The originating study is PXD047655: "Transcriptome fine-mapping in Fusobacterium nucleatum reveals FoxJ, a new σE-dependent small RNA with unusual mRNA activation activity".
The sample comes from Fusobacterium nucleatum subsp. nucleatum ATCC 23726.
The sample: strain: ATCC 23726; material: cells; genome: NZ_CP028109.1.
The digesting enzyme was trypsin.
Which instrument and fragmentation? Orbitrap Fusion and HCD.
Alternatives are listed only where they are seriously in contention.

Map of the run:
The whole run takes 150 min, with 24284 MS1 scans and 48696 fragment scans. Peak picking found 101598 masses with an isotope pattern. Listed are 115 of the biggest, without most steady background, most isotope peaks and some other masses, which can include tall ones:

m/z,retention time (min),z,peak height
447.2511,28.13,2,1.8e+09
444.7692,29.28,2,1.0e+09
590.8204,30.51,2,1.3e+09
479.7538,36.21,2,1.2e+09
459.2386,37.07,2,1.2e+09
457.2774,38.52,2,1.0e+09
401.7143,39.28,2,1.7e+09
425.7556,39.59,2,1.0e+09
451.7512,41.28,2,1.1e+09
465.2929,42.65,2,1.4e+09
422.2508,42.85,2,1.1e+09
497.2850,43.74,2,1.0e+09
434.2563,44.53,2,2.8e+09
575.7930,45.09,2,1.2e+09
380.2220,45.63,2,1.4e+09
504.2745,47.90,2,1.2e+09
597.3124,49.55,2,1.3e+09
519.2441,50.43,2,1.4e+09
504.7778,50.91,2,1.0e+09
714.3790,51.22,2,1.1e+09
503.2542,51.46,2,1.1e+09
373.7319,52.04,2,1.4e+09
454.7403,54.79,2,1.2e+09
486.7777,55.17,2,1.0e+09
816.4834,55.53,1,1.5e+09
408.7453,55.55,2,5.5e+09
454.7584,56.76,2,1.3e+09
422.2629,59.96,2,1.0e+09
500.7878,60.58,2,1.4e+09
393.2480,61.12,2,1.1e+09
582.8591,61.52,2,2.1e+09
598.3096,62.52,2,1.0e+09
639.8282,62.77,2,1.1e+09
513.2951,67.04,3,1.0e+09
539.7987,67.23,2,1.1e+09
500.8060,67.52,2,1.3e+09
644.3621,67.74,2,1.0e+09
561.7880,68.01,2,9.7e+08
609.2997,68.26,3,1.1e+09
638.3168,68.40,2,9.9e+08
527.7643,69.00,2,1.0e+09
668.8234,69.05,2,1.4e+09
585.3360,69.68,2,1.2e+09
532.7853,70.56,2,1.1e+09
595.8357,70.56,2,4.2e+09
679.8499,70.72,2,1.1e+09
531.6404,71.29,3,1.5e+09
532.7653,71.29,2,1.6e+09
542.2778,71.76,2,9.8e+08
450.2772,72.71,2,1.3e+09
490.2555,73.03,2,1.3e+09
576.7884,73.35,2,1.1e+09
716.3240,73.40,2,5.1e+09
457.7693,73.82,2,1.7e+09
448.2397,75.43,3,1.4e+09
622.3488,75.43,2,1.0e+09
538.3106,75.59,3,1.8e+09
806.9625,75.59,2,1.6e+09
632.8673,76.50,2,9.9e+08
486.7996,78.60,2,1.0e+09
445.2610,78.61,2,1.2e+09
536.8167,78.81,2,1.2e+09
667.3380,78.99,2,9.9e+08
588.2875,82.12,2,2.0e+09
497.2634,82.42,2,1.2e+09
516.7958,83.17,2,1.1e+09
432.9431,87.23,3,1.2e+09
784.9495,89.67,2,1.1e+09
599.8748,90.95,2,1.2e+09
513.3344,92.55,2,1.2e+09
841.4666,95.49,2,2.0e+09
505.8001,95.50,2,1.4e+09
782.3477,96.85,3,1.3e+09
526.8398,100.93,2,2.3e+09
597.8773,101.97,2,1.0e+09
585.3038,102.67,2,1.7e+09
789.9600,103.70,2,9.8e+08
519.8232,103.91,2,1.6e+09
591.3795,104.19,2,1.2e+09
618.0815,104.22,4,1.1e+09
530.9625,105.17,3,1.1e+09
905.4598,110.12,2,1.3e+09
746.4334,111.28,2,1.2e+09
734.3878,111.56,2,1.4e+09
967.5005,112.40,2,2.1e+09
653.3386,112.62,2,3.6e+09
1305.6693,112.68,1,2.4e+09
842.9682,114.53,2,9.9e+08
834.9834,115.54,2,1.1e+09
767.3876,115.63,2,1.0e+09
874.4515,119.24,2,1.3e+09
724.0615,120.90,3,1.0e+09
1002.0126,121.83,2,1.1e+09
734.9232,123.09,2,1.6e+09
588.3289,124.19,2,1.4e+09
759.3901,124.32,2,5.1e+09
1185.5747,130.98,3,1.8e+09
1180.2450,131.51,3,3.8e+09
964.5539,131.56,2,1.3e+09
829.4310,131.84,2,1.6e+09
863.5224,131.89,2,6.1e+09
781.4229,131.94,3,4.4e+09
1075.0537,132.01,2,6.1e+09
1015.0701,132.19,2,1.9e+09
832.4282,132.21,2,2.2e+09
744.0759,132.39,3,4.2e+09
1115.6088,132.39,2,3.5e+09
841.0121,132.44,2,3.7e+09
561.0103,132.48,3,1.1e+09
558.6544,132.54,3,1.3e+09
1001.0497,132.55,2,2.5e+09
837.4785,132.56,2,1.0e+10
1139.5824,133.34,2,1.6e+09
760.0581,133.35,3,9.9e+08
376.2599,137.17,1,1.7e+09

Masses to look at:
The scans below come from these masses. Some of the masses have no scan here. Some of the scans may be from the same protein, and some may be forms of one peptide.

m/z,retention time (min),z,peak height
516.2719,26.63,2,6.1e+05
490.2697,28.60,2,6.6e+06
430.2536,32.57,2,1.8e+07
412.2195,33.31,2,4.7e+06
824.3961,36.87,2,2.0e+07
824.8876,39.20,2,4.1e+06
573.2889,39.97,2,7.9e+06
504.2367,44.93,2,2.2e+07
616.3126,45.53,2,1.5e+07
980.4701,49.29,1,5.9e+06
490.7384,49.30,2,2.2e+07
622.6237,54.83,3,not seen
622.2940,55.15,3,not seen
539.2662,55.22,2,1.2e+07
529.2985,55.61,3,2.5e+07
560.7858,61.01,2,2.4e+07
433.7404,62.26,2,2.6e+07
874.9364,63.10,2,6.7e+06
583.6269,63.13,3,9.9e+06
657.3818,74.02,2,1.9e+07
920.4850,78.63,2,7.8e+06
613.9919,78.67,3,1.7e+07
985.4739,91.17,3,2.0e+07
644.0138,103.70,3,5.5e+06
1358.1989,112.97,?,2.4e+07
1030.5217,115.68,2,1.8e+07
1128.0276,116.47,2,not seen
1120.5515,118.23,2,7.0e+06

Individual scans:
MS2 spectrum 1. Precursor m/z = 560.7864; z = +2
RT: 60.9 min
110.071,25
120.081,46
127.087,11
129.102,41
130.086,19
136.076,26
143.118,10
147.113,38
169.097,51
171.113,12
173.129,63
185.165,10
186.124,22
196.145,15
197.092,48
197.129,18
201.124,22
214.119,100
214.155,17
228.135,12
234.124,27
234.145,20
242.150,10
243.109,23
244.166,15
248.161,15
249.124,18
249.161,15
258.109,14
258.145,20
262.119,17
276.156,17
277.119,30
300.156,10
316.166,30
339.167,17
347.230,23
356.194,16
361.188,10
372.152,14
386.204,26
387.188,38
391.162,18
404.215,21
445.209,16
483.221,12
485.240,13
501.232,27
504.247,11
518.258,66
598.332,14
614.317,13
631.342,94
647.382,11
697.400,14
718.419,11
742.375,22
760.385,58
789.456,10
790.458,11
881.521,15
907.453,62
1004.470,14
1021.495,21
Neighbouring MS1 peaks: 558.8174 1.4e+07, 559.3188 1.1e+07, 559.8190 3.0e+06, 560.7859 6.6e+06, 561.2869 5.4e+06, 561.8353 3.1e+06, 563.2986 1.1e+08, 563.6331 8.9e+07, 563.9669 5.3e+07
Annotation:
- 120.081: imm F
- 129.102: y1-18
- 130.086: y1-17
- 147.113: y1
- 186.124: a2
- 197.092: b2-17
- 214.119: b2
- 228.135: internal LN
- 234.124: internal NF-28
- 243.109: internal NQ
- 249.124: internal FE-28
- 258.109: internal QE
- 258.145: y2-18
- 262.119: internal NF
- 276.156: y2
- 277.119: internal FE
- 356.194: internal LNQ
- 361.188: b3
- 372.152: internal NQE
- 386.204: y3-18
- 387.188: y3-17
- 391.162: internal NFE
- 404.215: y3
- 485.240: internal ELNQ
- 501.232: y4-17
- 504.247: internal NFEL
- 518.258: y4
- 614.317: y5-17
- 631.342: y5
- 742.375: y6-18
- 760.385: y6
- 907.453: y7
- 1004.470: y8-17
- 1021.495: y8
Putative peptide: VNFELNQEK
Confidence: 99%
Other possibilities: nothing close
Protein: Outer membrane efflux protein (tolC, D5REV9)

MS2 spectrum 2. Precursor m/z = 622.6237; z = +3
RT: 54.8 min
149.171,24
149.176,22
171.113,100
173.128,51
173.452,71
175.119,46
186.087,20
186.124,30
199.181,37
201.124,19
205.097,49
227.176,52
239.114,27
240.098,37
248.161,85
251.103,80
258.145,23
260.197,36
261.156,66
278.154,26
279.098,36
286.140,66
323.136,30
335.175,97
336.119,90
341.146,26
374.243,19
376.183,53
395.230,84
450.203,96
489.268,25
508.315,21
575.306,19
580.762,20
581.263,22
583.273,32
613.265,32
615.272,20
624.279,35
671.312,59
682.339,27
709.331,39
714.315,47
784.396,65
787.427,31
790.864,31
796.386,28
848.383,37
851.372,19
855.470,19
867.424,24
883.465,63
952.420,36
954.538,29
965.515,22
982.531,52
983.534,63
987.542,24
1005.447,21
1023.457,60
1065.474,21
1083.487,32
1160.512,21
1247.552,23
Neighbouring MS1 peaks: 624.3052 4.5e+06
Annotation:
- 171.113: b2
- 258.145: a3
- 278.154: y2
- 286.140: b3
- 335.175: y3
- 336.119: internal DYG
- 450.203: y4
- 580.762: y10^2+
- 581.263: y10^2+ iso1
- 613.265: y5
- 615.272: y11-18^2+
- 624.279: y11^2+
- 709.331: y13^2+
- 714.315: y6
- 790.864: y14^2+
- 848.383: y15^2+
- 851.372: y7
- 952.420: y8
- 1005.447: y9-18
- 1023.457: y9
- 1160.512: y10
- 1247.552: y11
Putative peptide: AVDYGLSHATHTYN[Deamidated]GMK
Confidence: 99%
Other possibilities: nothing close
Protein: N-acetylglucosamine-6-phosphate deacetylase (nagA, D5RCG4)

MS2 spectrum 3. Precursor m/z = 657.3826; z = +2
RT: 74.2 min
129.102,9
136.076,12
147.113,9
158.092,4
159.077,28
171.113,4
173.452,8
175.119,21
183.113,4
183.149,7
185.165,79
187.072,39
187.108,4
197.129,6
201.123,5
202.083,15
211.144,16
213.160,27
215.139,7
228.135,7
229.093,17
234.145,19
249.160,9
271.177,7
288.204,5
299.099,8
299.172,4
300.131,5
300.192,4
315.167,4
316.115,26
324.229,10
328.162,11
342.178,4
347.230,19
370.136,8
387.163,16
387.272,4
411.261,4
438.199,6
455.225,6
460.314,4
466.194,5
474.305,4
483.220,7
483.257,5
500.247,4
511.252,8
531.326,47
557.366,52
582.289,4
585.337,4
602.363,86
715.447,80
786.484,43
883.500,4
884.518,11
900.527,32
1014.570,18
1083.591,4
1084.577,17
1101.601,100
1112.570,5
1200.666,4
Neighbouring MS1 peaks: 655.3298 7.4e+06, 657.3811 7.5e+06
Annotation:
- 158.092: y1-17
- 175.119: y1
- 185.165: a2
- 187.108: internal VS
- 202.083: internal SN
- 213.160: b2
- 229.093: internal NN
- 271.177: y2-17
- 288.204: y2
- 299.172: internal NAL
- 300.131: internal NNA
- 300.192: b3
- 315.167: internal AGSV
- 387.163: internal SNNA
- 387.272: y3
- 474.305: y4
- 511.252: b5-17
- 531.326: y5
- 582.289: b6-17
- 585.337: y6-17
- 602.363: y6
- 715.447: y7
- 786.484: y8
- 883.500: y9-17
- 900.527: y9
- 1014.570: y10
- 1083.591: y11-18
- 1084.577: y11-17
- 1101.601: y11
- 1200.666: y12
Putative peptide: LVSNNALAGSVLR
Confidence: 99%
Other possibilities: nothing close
Protein: N-acetylglucosamine-6-phosphate deacetylase (nagA, D5RCG4)

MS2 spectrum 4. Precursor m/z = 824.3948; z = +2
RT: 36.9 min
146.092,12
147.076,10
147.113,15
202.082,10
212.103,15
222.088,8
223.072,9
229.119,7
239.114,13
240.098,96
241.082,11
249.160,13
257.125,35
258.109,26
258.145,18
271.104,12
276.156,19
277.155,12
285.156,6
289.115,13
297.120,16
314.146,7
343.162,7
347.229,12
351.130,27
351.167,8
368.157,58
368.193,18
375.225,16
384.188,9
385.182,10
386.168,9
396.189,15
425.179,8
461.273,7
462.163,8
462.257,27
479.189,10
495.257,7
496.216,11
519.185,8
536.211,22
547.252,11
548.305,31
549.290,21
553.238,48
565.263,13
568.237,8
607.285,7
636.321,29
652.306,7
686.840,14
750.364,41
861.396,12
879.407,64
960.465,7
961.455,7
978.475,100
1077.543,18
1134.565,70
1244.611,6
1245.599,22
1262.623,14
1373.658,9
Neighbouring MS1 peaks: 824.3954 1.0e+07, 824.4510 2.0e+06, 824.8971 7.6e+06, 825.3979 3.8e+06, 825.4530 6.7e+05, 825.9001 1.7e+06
Annotation:
- 147.113: y1
- 202.082: internal NS
- 229.119: internal VE
- 240.098: b2-18
- 241.082: b2-17
- 257.125: internal QQ
- 258.109: b2
- 258.145: y2-18
- 271.104: internal NSS-18
- 276.156: y2
- 285.156: internal QGV
- 289.115: internal NSS
- 314.146: internal QQG
- 343.162: internal VEN
- 368.157: b3-18
- 375.225: y3
- 385.182: internal QQQ
- 386.168: b3
- 462.257: y4
- 496.216: b4-18
- 549.290: y5
- 553.238: b5-18
- 636.321: y6
- 652.306: b6-18
- 686.840: y13-18^2+
- 750.364: y7
- 861.396: y8-18
- 879.407: y8
- 960.465: y9-18
- 961.455: y9-17
- 978.475: y9
- 1077.543: y10
- 1134.565: y11
- 1244.611: y12-18
- 1245.599: y12-17
- 1262.623: y12
- 1373.658: y13-17
Putative peptide: EQQQGVVENSSSVEK
Confidence: 99%
Other possibilities: nothing close
Protein: Caldesmon (CDM) (HMPREF0397_1463, D5RE28)

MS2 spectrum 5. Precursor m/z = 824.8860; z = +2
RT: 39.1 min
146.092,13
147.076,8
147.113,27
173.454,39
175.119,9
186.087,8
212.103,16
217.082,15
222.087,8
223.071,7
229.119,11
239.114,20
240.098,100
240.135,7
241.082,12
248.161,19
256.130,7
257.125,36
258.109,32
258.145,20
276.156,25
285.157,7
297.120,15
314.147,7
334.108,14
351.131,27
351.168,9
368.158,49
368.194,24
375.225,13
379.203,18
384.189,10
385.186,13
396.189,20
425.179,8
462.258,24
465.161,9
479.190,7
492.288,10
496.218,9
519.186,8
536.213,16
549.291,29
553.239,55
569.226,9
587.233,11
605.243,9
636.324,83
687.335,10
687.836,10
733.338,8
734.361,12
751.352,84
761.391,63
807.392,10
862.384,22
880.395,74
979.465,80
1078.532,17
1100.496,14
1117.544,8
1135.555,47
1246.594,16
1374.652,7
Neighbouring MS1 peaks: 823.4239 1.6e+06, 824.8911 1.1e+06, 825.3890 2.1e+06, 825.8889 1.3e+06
Compared with scan 4, this peptide measures about 0.98 Da heavier. The peaks in common include scan 4's b2, y1, y2, y3, y4, y5 and y6. Shifted by that mass: scan 4's y7 to 751.352, y8 to 880.395, y9 to 979.465, y10 to 1078.532, y11 to 1135.555.
Annotation:
- 147.113: y1
- 186.087: internal QG
- 229.119: internal VE
- 240.098: b2-18
- 241.082: b2-17
- 257.125: internal QQ
- 258.109: b2
- 258.145: y2-18
- 276.156: y2
- 285.157: internal QGV
- 314.147: internal QQG
- 368.158: b3-18
- 375.225: y3
- 385.186: internal QQQ
- 462.258: y4
- 496.218: b4-18
- 549.291: y5
- 553.239: b5-18
- 636.324: y6
- 687.335: y13-18^2+
- 687.836: y13-18^2+ iso1
- 733.338: y7-18
- 751.352: y7
- 862.384: y8-18
- 880.395: y8
- 979.465: y9
- 1078.532: y10
- 1100.496: b10
- 1117.544: y11-18
- 1135.555: y11
- 1246.594: y12-17
- 1374.652: y13-17
Putative peptide: EQQQGVVEN[Deamidated]SSSVEK
Confidence: 99%
Other possibilities: nothing close
Protein: Caldesmon (CDM) (HMPREF0397_1463, D5RE28)

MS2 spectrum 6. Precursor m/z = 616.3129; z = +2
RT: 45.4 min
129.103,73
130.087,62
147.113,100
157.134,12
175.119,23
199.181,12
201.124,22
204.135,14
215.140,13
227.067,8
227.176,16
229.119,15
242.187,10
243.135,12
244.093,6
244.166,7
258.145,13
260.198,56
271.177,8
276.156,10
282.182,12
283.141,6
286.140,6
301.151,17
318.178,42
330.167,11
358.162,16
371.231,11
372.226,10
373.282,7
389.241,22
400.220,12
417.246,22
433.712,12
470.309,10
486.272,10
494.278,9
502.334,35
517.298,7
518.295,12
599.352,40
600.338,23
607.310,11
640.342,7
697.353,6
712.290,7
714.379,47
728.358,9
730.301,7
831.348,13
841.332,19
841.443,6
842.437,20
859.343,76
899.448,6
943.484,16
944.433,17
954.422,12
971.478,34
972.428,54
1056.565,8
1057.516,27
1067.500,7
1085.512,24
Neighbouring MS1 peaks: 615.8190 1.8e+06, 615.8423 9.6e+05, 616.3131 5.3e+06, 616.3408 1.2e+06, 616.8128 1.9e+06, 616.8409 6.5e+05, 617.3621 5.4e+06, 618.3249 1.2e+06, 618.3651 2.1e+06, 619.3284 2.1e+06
Annotation:
- 129.103: y1-18
- 130.087: y1-17
- 147.113: y1
- 227.067: b2-18
- 242.187: y2-18
- 260.198: y2
- 373.282: y3
- 494.278: y8^2+
- 607.310: p-18^2+
- 712.290: b6-18
- 730.301: b6
- 831.348: a7
- 841.332: b7-18
- 859.343: b7
- 944.433: a8
- 954.422: b8-18
- 972.428: b8
- 1057.516: a9
- 1067.500: b9-18
- 1085.512: b9
Putative peptide: EDEERAELLK
Confidence: 98%
Other possibilities: nothing close
Protein: Caldesmon (CDM) (HMPREF0397_1463, D5RE28)

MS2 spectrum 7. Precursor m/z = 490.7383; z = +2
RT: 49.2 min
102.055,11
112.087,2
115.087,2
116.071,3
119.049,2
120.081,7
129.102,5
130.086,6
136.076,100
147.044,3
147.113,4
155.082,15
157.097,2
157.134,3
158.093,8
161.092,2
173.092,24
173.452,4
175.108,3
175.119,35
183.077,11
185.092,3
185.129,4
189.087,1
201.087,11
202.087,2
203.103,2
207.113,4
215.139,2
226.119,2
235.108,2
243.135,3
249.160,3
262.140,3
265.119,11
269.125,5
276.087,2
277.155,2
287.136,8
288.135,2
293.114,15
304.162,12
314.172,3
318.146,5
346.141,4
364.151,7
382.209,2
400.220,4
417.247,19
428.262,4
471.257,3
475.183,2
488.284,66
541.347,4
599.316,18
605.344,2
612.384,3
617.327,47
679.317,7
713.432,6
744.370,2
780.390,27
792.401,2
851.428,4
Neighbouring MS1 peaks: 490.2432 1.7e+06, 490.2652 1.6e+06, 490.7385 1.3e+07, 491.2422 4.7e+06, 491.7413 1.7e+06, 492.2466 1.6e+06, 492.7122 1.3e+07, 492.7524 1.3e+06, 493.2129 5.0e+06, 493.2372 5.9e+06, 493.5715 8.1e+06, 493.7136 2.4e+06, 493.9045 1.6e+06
Annotation:
- 102.055: a1
- 112.087: imm R-17
- 136.076: imm Y
- 157.134: internal AL-28
- 158.093: y1-17
- 173.092: a2
- 175.119: y1
- 183.077: b2-18
- 185.129: internal AL
- 201.087: b2
- 207.113: internal AY-28
- 215.139: internal LE-28
- 235.108: internal AY
- 243.135: internal LE
- 265.119: internal YE-28
- 287.136: y2-17
- 293.114: internal YE
- 304.162: y2
- 314.172: internal EAL
- 346.141: b3-18
- 364.151: b3
- 400.220: y3-17
- 417.247: y3
- 471.257: y4-17
- 475.183: b4-18
- 488.284: y4
- 599.316: y5-18
- 617.327: y5
- 780.390: y6
- 851.428: y7
Putative peptide: EAYEALER
Confidence: 99%
Other possibilities: nothing close
Protein: Caldesmon (CDM) (HMPREF0397_1463, D5RE28)

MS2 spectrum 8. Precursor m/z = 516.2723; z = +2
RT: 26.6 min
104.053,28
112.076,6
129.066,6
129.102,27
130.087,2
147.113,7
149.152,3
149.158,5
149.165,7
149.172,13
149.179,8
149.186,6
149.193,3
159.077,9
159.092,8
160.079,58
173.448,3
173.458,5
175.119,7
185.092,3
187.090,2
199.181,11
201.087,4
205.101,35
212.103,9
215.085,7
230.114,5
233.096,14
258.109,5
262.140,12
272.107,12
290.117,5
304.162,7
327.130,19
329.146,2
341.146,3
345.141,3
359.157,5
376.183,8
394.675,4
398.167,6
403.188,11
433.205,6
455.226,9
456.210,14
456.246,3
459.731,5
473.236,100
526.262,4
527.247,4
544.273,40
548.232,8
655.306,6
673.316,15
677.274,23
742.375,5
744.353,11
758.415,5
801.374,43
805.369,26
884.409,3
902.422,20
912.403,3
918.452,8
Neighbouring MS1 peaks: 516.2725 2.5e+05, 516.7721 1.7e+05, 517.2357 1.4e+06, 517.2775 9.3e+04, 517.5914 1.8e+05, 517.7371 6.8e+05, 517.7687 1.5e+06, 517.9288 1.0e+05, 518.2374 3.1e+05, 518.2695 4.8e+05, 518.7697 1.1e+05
Annotation:
- 175.119: y1
- 199.181: a2
- 304.162: y2
- 394.675: y6-17^2+
- 403.188: y6^2+
- 433.205: y3
- 459.731: y7^2+
- 548.232: y4
- 677.274: y5
- 805.369: y6
- 918.452: y7
Putative peptide: ILKEDEER
Confidence: 99%
Other possibilities: nothing close
Protein: Caldesmon (CDM) (HMPREF0397_1463, D5RE28)
Looks chimeric with: MTGAEAPNDK/2 at m/z 517.24, with y1 147.113, b2 233.096, y2 262.140, b3 290.117, y3 376.183, y4 473.236, y5 544.273, y6 673.316, y7 744.353, y8 801.374, y9 902.422

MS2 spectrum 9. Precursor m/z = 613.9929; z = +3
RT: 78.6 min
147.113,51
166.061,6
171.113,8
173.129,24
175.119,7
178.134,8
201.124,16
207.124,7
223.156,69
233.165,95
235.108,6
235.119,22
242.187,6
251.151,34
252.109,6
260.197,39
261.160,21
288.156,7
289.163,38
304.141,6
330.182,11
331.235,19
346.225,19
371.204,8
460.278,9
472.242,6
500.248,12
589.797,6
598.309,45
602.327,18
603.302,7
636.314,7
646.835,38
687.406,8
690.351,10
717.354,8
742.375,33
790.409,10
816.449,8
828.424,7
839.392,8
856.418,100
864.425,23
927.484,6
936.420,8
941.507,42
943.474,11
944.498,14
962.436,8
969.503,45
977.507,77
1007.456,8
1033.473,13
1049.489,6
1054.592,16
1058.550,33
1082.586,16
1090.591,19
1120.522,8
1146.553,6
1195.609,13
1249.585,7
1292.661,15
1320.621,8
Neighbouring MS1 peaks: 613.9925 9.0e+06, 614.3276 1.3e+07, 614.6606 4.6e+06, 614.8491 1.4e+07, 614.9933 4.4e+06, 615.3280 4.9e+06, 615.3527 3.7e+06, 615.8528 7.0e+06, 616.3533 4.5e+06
Annotation:
- 147.113: y1
- 233.165: a2
- 242.187: y2-18
- 260.197: y2
- 261.160: b2
- 288.156: internal SIS
- 330.182: b3-18
- 331.235: y3
- 460.278: y4
- 589.797: y10-17^2+
- 598.309: y10^2+
- 646.835: y11^2+
- 687.406: y6
- 690.351: y12^2+
- 790.409: y14^2+
- 816.449: y7
- 927.484: y8-17
- 944.498: y8
- 1058.550: y9
- 1195.609: y10
- 1292.661: y11
Putative peptide: LFSISPHNQENLEAIK
Confidence: 99%
Other possibilities: nothing close
Protein: N-acetylglucosamine-6-phosphate deacetylase (nagA, D5RCG4)
Looks chimeric with: HILFDVVDNR/2 at m/z 614.33, with y1 175.119, b2 251.151, y2 289.163, y5 602.327, y6 717.354, y7 864.425, y8 977.507, y9 1090.591

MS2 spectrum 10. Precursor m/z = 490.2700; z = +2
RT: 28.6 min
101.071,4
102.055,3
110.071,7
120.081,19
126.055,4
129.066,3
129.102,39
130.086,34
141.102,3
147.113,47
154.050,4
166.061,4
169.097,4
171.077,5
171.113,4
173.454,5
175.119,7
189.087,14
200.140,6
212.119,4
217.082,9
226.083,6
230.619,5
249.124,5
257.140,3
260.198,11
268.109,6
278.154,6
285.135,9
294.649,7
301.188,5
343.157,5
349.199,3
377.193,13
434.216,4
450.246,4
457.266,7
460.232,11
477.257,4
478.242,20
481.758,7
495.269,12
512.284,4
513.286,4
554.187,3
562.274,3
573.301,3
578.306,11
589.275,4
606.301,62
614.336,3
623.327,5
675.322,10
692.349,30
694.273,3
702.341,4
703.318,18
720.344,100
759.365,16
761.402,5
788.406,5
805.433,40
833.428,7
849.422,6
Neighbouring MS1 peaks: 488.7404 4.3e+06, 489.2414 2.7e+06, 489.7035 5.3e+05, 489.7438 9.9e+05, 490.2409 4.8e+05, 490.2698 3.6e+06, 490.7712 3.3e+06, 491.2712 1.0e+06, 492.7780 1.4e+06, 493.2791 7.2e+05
Annotation:
- 101.071: imm Q
- 129.102: y1-18
- 130.086: y1-17
- 147.113: y1
- 230.619: b4-18^2+
- 260.198: y2
- 294.649: b5-18^2+
- 349.199: a3
- 377.193: b3
- 450.246: a4
- 460.232: b4-18
- 478.242: b4
- 481.758: p-17^2+
- 578.306: a5
- 589.275: b5-17
- 606.301: b5
- 692.349: a6
- 703.318: b6-17
- 720.344: b6
- 805.433: a7
- 833.428: b7
Putative peptide: RGYTQNIK
Confidence: 50%
Other possibilities: RGYTQNLK - 50%
Protein: Outer membrane efflux protein (tolC, D5REV9)

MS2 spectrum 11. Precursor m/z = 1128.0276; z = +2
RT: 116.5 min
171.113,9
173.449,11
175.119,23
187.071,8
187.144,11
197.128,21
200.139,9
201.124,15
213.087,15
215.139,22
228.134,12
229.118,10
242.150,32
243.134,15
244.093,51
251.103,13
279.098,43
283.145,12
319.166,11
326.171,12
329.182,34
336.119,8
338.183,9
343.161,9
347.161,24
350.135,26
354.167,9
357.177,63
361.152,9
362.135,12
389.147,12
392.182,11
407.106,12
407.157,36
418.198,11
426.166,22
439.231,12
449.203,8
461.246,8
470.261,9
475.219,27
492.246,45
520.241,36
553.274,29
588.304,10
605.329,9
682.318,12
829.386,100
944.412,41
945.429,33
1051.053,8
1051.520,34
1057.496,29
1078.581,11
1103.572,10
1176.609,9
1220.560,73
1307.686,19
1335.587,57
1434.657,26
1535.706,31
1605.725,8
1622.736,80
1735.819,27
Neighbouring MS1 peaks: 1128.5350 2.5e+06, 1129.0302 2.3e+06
Annotation:
- 171.113: internal GL
- 175.119: y1
- 187.071: internal DA
- 201.124: internal IS
- 229.118: internal LD
- 242.150: internal AGL
- 244.093: internal EN
- 251.103: a2
- 279.098: b2
- 338.183: y2
- 350.135: b3
- 357.177: internal DAGL
- 389.147: b4-18
- 392.182: internal DYL
- 407.157: b4
- 439.231: y3
- 492.246: a5
- 520.241: b5
- 553.274: y4
- 682.318: y5
- 829.386: y6
- 944.412: y7
- 1057.496: y8
- 1220.560: y9
- 1335.587: y10
- 1434.657: y11
- 1535.706: y12
- 1622.736: y13
- 1735.819: y14
Putative peptide: YDAGLISTVDYLDFENTYR
Confidence: 99%
Other possibilities: nothing close
Protein: Outer membrane efflux protein (tolC, D5REV9)

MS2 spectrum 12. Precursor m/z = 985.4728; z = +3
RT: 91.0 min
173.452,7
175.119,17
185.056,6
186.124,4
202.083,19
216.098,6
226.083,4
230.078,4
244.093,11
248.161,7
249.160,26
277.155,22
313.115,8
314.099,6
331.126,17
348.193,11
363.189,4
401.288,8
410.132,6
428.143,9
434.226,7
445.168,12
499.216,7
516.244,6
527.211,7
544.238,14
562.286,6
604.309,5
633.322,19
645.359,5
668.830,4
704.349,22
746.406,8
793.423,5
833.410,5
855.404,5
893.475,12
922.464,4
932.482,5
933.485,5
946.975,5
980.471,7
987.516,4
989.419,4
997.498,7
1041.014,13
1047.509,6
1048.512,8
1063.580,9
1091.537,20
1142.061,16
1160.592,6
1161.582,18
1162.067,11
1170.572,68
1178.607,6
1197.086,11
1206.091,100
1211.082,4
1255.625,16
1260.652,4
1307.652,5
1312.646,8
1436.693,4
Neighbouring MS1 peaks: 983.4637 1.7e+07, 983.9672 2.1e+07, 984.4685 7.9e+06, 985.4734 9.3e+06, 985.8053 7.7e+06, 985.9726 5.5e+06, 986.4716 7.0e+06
Annotation:
- 175.119: y1
- 185.056: b2-17
- 202.083: b2
- 216.098: internal TN
- 226.083: internal NE-18
- 244.093: internal NE
- 313.115: b3-18
- 314.099: b3-17
- 331.126: b3
- 428.143: b4-17
- 445.168: b4
- 516.244: a5
- 527.211: b5-17
- 544.238: b5
- 604.309: y10^2+
- 668.830: y11^2+
- 793.423: y7
- 833.410: y14^2+
- 922.464: y8
- 946.975: y16^2+
- 997.498: y17^2+
- 1041.014: y18^2+
- 1091.537: y19^2+
- 1142.061: y20^2+
- 1162.067: y21-17^2+
- 1170.572: y21^2+
- 1197.086: y22-18^2+
- 1206.091: y22^2+
- 1255.625: y23^2+
- 1312.646: y24^2+
Putative peptide: SNENVAGTTSTNLSLEEEREAYAALER
Confidence: 99%
Other possibilities: nothing close
Protein: Caldesmon (CDM) (HMPREF0397_1463, D5RE28)

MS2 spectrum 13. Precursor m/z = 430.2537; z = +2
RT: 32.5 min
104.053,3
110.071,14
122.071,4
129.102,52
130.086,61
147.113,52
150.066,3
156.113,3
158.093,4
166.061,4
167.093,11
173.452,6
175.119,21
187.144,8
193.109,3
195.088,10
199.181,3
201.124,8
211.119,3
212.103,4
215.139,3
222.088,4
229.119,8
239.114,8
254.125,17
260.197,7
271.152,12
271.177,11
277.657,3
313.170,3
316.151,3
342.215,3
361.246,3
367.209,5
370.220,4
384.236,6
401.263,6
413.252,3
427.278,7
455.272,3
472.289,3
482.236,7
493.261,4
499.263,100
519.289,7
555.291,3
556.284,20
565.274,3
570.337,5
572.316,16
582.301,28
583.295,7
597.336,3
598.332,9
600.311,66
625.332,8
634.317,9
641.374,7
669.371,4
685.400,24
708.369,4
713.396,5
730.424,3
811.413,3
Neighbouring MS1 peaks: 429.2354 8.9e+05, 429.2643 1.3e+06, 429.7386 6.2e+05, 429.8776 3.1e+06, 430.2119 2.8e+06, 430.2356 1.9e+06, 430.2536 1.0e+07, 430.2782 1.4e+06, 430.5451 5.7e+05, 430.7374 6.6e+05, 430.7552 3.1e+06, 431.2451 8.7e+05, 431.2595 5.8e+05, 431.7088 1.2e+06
Annotation:
- 129.102: y1-18
- 130.086: y1-17
- 147.113: y1
- 187.144: internal TI-28
- 201.124: internal LD-28
- 215.139: internal TI
- 229.119: internal LD
- 254.125: b2-17
- 260.197: y2
- 271.152: b2
- 361.246: y3
- 367.209: b3-17
- 384.236: b3
- 482.236: b4-17
- 499.263: b4
- 572.316: a5
- 582.301: b5-18
- 600.311: b5
- 685.400: a6
- 713.396: b6
Putative peptide: NRLDTIK
Confidence: 99%
Other possibilities: nothing close
Protein: Outer membrane efflux protein (tolC, D5REV9)

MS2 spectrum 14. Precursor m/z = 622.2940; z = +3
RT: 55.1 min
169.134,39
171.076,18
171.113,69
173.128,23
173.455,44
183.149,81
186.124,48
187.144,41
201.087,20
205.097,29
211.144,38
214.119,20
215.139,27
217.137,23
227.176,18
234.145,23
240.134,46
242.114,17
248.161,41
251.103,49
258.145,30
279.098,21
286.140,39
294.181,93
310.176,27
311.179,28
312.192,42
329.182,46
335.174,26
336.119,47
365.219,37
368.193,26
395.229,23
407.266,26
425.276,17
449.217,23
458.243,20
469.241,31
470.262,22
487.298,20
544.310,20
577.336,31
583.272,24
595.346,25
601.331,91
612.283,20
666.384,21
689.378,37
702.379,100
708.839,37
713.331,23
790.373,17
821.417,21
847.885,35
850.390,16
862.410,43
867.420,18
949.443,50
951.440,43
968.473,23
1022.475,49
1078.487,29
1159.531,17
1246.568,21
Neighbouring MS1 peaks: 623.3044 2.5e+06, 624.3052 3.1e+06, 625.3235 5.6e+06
Compared with scan 2, this peptide measures about 0.99 Da lighter. Recurring here: that scan's b2, b3 and y3. Shifted by that mass: that scan's y4 to 449.217, y5 to 612.283, y6 to 713.331, y7 to 850.390, y8 to 951.440.
Annotation:
- 171.113: b2
- 258.145: a3
- 286.140: b3
- 335.174: y3
- 336.119: internal DYG
- 449.217: y4
- 612.283: y5
- 708.839: b13^2+
- 713.331: y6
- 790.373: y14^2+
- 847.885: y15^2+
- 850.390: y7
- 951.440: y8
- 1022.475: y9
- 1159.531: y10
- 1246.568: y11
Putative peptide: AVDYGLSHATHTYNGMK
Confidence: 99%
Other possibilities: nothing close
Protein: N-acetylglucosamine-6-phosphate deacetylase (nagA, D5RCG4)

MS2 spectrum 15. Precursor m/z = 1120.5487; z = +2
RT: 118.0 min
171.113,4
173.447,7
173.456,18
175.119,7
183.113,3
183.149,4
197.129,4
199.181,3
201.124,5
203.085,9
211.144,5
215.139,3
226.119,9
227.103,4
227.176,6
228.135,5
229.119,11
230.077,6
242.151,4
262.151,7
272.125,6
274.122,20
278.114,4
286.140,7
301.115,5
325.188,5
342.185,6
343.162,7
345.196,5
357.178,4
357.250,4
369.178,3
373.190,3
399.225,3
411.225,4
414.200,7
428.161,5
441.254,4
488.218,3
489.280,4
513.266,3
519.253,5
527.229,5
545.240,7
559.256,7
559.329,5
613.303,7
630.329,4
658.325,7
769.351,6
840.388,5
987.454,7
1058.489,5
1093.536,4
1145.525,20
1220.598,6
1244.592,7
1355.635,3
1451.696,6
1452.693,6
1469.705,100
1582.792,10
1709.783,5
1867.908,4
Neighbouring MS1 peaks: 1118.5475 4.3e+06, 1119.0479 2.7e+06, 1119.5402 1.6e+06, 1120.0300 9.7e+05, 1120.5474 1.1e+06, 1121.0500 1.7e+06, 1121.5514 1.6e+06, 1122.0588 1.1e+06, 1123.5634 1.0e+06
Annotation:
- 171.113: internal AV
- 175.119: y1
- 183.149: internal LP-28
- 199.181: internal LL-28
- 201.124: internal DL-28
- 203.085: b2
- 211.144: internal LP
- 226.119: internal PQ
- 227.176: internal LL
- 228.135: internal QV
- 229.119: internal DL
- 242.151: internal AAV
- 272.125: internal VGD
- 274.122: b3
- 286.140: internal GDL
- 325.188: internal PQV
- 343.162: internal AVGD
- 345.196: a4
- 373.190: b4
- 399.225: internal GDLL
- 519.253: y5
- 527.229: b6-18
- 545.240: b6
- 630.329: a7
- 658.325: b7
- 769.351: y7
- 840.388: y8
- 987.454: y9
- 1058.489: y10
- 1145.525: y11
- 1244.592: y12
- 1355.635: y13-17
- 1451.696: y14-18
- 1452.693: y14-18 iso1
- 1469.705: y14
- 1582.792: y15
- 1867.908: y18
Putative peptide: MAAVGDLLPQVSAFASYGTGER
Confidence: 90%
Other possibilities: nothing close
Protein: Outer membrane efflux protein (tolC, D5REV9)

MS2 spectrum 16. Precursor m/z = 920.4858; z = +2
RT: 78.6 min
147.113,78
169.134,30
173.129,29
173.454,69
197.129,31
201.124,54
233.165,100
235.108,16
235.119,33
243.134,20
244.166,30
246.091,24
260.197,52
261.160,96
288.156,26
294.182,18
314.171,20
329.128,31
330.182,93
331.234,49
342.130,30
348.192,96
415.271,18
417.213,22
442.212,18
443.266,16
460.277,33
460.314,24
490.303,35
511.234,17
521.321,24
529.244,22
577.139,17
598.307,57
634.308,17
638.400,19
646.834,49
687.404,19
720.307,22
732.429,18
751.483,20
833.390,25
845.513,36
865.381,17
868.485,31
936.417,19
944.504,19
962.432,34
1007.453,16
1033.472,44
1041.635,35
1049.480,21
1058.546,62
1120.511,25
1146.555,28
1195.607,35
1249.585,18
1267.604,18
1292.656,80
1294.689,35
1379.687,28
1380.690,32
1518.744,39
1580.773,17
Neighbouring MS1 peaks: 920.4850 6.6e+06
Same neutral mass as scan 9, at another charge and at about the same time. Shared peaks include that scan's y4, y6, y8, y9, y10, y10^2+, y11 and y11^2+.
Annotation:
- 147.113: y1
- 173.129: internal SI-28
- 201.124: internal SI
- 233.165: a2
- 235.108: internal FS
- 235.119: internal PH
- 243.134: internal LE
- 260.197: y2
- 261.160: b2
- 288.156: internal SIS
- 314.171: internal LEA
- 330.182: b3-18
- 331.234: y3
- 348.192: b3
- 443.266: b4-18
- 460.277: y4
- 598.307: y10^2+
- 634.308: b11^2+
- 646.834: y11^2+
- 687.404: y6
- 720.307: internal PHNQEN
- 944.504: y8
- 1058.546: y9
- 1195.607: y10
- 1267.604: b11
- 1292.656: y11
- 1379.687: y12
- 1380.690: b12
- 1580.773: b14
Putative peptide: LFSISPHNQENLEAIK
Confidence: 99%
Other possibilities: nothing close
Protein: N-acetylglucosamine-6-phosphate deacetylase (nagA, D5RCG4)

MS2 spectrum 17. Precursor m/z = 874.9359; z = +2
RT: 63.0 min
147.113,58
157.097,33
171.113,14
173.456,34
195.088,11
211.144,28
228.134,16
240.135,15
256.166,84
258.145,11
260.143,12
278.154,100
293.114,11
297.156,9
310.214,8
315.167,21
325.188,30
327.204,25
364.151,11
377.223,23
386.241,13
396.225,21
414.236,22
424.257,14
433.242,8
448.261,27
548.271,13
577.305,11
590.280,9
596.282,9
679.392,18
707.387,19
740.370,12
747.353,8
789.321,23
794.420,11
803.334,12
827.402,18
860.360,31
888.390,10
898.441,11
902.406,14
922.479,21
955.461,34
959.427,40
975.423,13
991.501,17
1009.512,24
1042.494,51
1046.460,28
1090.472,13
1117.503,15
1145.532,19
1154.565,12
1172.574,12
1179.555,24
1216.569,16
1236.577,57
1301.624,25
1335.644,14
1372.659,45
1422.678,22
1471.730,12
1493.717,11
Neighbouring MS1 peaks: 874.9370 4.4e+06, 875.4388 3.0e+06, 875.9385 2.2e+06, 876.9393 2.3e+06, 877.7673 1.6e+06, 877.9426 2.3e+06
Annotation:
- 147.113: y1
- 157.097: b2
- 171.113: internal VA
- 195.088: internal GH
- 240.135: internal VAS-18
- 256.166: b3
- 258.145: internal VAS
- 260.143: y2-18
- 278.154: y2
- 293.114: internal YE
- 315.167: internal ASVG
- 327.204: b4
- 364.151: internal YEA
- 377.223: y3
- 386.241: a5
- 396.225: b5-18
- 414.236: b5
- 448.261: y4
- 577.305: y5
- 590.280: y11^2+
- 679.392: a8
- 707.387: b8
- 740.370: y6
- 747.353: y15^2+
- 794.420: b9
- 827.402: y7
- 898.441: y8
- 922.479: b11
- 955.461: y9
- 991.501: b12-18
- 1009.512: b12
- 1042.494: y10
- 1154.565: b13-18
- 1172.574: b13
- 1179.555: y11
- 1236.577: y12
- 1301.624: b14
- 1335.644: y13
- 1372.659: b15
- 1422.678: y14
- 1471.730: b16
- 1493.717: y15
Putative peptide: GVVASVGHSGASYEAVMK
Confidence: 99%
Other possibilities: nothing close
Protein: N-acetylglucosamine-6-phosphate deacetylase (nagA, D5RCG4)

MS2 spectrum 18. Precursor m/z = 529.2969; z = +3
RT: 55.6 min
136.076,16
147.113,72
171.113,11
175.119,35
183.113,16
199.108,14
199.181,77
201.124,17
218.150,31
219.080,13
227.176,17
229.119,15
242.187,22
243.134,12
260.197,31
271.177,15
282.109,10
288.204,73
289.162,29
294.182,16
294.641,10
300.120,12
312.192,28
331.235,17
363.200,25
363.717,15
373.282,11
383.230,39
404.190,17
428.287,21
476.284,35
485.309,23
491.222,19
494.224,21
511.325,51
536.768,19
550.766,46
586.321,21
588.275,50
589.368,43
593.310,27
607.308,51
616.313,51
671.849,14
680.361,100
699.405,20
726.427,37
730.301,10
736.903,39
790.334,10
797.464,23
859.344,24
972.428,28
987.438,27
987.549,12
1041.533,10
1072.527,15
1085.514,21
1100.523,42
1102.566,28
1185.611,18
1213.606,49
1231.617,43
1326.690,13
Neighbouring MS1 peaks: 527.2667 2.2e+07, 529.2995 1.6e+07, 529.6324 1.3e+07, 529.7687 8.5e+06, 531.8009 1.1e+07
Relative to scan 6, the neutral mass is about 354.26 Da heavier. The peaks in common include that scan's y1, y2 and y3. Moved by the same mass: scan 6's b7 to 1213.606 (b10 here), b8 to 1326.690 (b11 here).
Annotation:
- 147.113: y1
- 199.181: a2
- 227.176: b2
- 242.187: y2-18
- 260.197: y2
- 373.282: y3
- 607.308: b10^2+
- 616.313: y10^2+
- 671.849: y11-17^2+
- 680.361: y11^2+
- 736.903: y12^2+
- 987.549: y8
- 1102.566: y9
- 1185.611: a10
- 1213.606: b10
- 1231.617: y10
- 1326.690: b11
Putative peptide: ILKEDEERAELLK
Confidence: 99%
Other possibilities: nothing close
Protein: Caldesmon (CDM) (HMPREF0397_1463, D5RE28)
Looks chimeric with: LDNSDDEAHLITSR/3 at m/z 529.25, with y1 175.119, b2 229.119, y3 363.200, y4 476.284, y5 589.368, y6 726.427, y7 797.464, y9 1041.533

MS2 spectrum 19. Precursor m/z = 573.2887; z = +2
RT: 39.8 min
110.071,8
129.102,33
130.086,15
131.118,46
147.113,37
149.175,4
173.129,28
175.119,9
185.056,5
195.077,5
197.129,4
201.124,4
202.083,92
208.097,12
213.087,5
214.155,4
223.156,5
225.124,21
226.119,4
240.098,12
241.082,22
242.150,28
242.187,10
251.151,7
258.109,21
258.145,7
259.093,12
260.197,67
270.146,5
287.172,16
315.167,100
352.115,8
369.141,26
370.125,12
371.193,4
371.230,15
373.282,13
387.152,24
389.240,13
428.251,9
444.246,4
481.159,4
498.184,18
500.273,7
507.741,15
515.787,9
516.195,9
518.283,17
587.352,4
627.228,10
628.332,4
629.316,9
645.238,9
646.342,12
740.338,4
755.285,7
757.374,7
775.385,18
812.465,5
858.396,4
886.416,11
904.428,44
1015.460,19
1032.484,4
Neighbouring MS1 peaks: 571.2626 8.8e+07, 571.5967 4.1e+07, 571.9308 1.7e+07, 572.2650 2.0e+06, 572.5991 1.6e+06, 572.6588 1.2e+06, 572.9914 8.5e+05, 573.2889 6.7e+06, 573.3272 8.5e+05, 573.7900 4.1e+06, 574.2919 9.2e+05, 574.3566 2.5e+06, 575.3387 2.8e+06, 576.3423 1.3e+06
Annotation:
- 129.102: y1-18
- 130.086: y1-17
- 147.113: y1
- 214.155: a2
- 225.124: b2-17
- 242.150: b2
- 242.187: y2-18
- 260.197: y2
- 369.141: internal QEE-18
- 371.193: b3
- 371.230: y3-18
- 387.152: internal QEE
- 389.240: y3
- 500.273: y4-18
- 507.741: y8-18^2+
- 516.195: internal EEQE
- 518.283: y4
- 628.332: y5-18
- 629.316: y5-17
- 646.342: y5
- 757.374: y6-18
- 775.385: y6
- 886.416: y7-18
- 904.428: y7
- 1015.460: y8-17
- 1032.484: y8
Putative peptide: LQEEQEELK
Confidence: 99%
Other possibilities: nothing close
Protein: Outer membrane efflux protein (tolC, D5REV9)

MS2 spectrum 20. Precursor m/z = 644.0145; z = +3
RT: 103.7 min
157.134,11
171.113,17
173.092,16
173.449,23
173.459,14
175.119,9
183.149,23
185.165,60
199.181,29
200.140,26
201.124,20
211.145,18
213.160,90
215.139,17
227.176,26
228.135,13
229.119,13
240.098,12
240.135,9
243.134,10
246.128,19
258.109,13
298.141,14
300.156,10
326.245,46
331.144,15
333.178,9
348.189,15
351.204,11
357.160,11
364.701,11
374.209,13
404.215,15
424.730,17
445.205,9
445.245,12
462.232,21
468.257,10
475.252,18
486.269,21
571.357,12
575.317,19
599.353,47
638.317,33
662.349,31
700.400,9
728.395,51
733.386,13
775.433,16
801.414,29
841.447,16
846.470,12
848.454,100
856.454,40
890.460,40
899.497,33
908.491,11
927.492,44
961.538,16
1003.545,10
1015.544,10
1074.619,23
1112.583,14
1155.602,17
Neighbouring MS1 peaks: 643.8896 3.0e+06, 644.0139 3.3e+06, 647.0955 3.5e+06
Annotation:
- 300.156: internal AID
- 348.189: y3
- 364.701: b6^2+
- 445.205: y4-17
- 462.232: y4
- 468.257: b4-18
- 486.269: b4
- 571.357: a5
- 575.317: y5
- 599.353: b5
- 662.349: y6
- 700.400: a6
- 728.395: b6
- 775.433: y7
- 856.454: b7
- 890.460: y8
- 899.497: a8
- 927.492: b8
- 1003.545: y9
- 1155.602: b10
Putative peptide: RDLTLEQAIDLSLNNSK
Confidence: 99%
Other possibilities: nothing close
Protein: Outer membrane efflux protein (tolC, D5REV9)

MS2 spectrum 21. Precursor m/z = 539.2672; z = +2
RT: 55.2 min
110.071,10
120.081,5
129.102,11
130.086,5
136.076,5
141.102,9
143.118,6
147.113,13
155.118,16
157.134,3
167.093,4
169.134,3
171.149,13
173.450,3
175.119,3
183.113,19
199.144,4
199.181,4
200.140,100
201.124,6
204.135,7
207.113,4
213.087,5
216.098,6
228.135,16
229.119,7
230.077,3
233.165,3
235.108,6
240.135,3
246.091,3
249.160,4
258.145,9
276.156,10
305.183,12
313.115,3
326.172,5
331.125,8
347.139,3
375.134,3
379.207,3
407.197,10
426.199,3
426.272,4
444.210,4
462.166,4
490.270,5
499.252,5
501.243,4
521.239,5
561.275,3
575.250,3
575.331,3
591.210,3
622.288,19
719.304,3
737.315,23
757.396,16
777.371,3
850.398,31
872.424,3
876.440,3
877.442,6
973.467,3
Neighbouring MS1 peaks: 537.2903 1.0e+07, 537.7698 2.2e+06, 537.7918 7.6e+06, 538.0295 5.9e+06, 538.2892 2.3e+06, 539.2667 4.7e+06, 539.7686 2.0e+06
Annotation:
- 129.102: y1-18
- 130.086: y1-17
- 147.113: y1
- 200.140: a2
- 201.124: internal ID-28
- 216.098: internal TN
- 228.135: b2
- 229.119: internal ID
- 246.091: internal NM
- 258.145: y2-18
- 276.156: y2
- 313.115: internal DTN-18
- 331.125: internal DTN
- 347.139: internal TNM
- 375.134: internal NME
- 407.197: y3
- 444.210: internal IDTN
- 462.166: internal DTNM
- 521.239: y4
- 622.288: y5
- 719.304: y6-18
- 737.315: y6
- 850.398: y7
Putative peptide: NIIDTNMEK
Confidence: 99%
Other possibilities: nothing close
Protein: Outer membrane efflux protein (tolC, D5REV9)

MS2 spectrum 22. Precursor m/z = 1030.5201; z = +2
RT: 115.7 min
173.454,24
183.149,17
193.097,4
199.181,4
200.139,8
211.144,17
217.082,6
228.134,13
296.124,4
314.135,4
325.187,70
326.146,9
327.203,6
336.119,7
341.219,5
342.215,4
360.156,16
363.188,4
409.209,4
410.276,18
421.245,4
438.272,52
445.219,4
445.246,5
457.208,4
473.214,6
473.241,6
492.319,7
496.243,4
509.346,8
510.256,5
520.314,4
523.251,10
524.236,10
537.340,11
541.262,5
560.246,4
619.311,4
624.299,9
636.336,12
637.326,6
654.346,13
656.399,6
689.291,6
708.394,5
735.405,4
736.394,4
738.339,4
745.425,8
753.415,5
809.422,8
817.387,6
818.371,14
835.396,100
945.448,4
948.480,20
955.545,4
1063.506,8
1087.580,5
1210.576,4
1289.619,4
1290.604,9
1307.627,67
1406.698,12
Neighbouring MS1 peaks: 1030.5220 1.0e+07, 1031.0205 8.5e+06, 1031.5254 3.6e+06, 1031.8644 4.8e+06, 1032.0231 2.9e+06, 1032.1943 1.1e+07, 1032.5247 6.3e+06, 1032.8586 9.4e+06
Annotation:
- 183.149: internal PL-28
- 200.139: internal LN-28
- 211.144: internal PL
- 217.082: b2
- 228.134: internal LN
- 296.124: b3-18
- 314.135: b3
- 325.187: internal PLN
- 326.146: internal PNN
- 327.203: internal NLV
- 341.219: internal LNL
- 360.156: internal PFD
- 363.188: y3
- 409.209: b4-18
- 438.272: internal PLNL
- 473.214: internal PNNF
- 473.241: internal PFDI
- 510.256: y4
- 523.251: b5-18
- 524.236: b5-17
- 537.340: internal PLNLV
- 541.262: b5
- 560.246: internal PNNFS
- 624.299: y5
- 636.336: b6-18
- 637.326: b6-17
- 654.346: b6
- 689.291: internal PNNFSE
- 735.405: b7-18
- 736.394: b7-17
- 738.339: y6
- 753.415: b7
- 817.387: y7-18
- 818.371: y7-17
- 835.396: y7
- 948.480: y8
- 1063.506: y9
- 1210.576: y10
- 1289.619: y11-18
- 1290.604: y11-17
- 1307.627: y11
- 1406.698: y12
Putative peptide: SEPLNLVPFDIPNNFSEK
Confidence: 99%
Other possibilities: nothing close
Protein: Outer membrane efflux protein (tolC, D5REV9)

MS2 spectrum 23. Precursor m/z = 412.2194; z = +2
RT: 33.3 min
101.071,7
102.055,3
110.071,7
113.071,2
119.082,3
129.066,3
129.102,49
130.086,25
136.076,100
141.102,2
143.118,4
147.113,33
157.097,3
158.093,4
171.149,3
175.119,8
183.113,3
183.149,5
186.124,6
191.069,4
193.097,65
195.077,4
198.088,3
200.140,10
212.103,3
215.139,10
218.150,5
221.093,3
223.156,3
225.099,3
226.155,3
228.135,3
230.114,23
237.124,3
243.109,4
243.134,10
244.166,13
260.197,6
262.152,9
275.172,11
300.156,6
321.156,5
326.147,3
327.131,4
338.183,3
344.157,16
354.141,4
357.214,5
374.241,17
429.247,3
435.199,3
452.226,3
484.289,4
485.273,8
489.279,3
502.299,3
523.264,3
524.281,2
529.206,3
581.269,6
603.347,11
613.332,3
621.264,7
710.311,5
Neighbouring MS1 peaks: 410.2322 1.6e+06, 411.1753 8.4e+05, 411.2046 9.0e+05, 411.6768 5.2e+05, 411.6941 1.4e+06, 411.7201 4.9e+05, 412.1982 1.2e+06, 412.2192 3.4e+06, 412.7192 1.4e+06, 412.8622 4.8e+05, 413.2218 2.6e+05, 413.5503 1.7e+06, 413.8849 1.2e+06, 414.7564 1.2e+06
Annotation:
- 101.071: imm Q
- 129.102: y1-18
- 130.086: y1-17
- 136.076: imm Y
- 147.113: y1
- 193.097: a2
- 200.140: internal NI-28
- 212.103: internal TQ-18
- 221.093: b2
- 228.135: internal NI
- 230.114: internal TQ
- 243.109: internal QN
- 260.197: y2
- 326.147: internal TQN-18
- 344.157: internal TQN
- 357.214: y3-17
- 374.241: y3
- 484.289: y4-18
- 485.273: y4-17
- 502.299: y4
- 603.347: y5
Putative peptide: GYTQNIK
Confidence: 40%
Other possibilities: GYTQNLK - 40%
Protein: Outer membrane efflux protein (tolC, D5REV9)

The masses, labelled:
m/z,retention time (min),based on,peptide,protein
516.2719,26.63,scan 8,ILKEDEER,Caldesmon (CDM) (D5RE28)
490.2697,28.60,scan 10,RGYTQNIK (I or L uncertain),tolC
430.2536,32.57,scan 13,NRLDTIK,tolC
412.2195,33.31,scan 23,GYTQNIK (I or L uncertain),tolC
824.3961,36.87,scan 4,EQQQGVVENSSSVEK,Caldesmon (CDM) (D5RE28)
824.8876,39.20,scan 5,EQQQGVVEN[Deamidated]SSSVEK,Caldesmon (CDM) (D5RE28)
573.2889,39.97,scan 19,LQEEQEELK,tolC
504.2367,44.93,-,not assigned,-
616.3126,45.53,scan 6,EDEERAELLK,Caldesmon (CDM) (D5RE28)
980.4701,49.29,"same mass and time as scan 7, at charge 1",EAYEALER,Caldesmon (CDM) (D5RE28)
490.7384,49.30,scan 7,EAYEALER,Caldesmon (CDM) (D5RE28)
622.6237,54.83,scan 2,AVDYGLSHATHTYN[Deamidated]GMK,nagA
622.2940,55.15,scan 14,AVDYGLSHATHTYNGMK,nagA
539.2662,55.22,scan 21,NIIDTNMEK,tolC
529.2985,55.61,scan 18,ILKEDEERAELLK,Caldesmon (CDM) (D5RE28)
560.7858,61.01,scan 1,VNFELNQEK,tolC
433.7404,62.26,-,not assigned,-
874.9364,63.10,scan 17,GVVASVGHSGASYEAVMK,nagA
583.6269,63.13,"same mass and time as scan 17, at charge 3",GVVASVGHSGASYEAVMK,nagA
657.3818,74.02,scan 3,LVSNNALAGSVLR,nagA
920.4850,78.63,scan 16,LFSISPHNQENLEAIK,nagA
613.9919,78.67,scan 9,LFSISPHNQENLEAIK,nagA
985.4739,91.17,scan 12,SNENVAGTTSTNLSLEEEREAYAALER,Caldesmon (CDM) (D5RE28)
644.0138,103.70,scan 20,RDLTLEQAIDLSLNNSK,tolC
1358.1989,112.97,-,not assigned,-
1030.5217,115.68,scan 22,SEPLNLVPFDIPNNFSEK,tolC
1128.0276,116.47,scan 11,YDAGLISTVDYLDFENTYR,tolC
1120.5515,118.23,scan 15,MAAVGDLLPQVSAFASYGTGER,tolC

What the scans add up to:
- Scans 1, 10, 11, 13, 15, 19, 20, 21, 22 and 23: 10 peptides of Outer membrane efflux protein (tolC, D5REV9). These scans cover residues 18-34, 89-96, 132-138, 200-208, 218-235, 267-288, 325-333 and 371-398 of its 423 residues.
- Scans 2, 3, 9, 14, 16 and 17: 4 peptides of N-acetylglucosamine-6-phosphate deacetylase (nagA, D5RCG4). These scans cover residues 171-186, 192-226 and 306-318 of its 386 residues.
- Scans 4, 5, 6, 7, 8, 12 and 18: 6 peptides of Caldesmon (CDM) (HMPREF0397_1463, D5RE28). These scans cover residues 38-79, 142-149 and 154-166 of its 174 residues.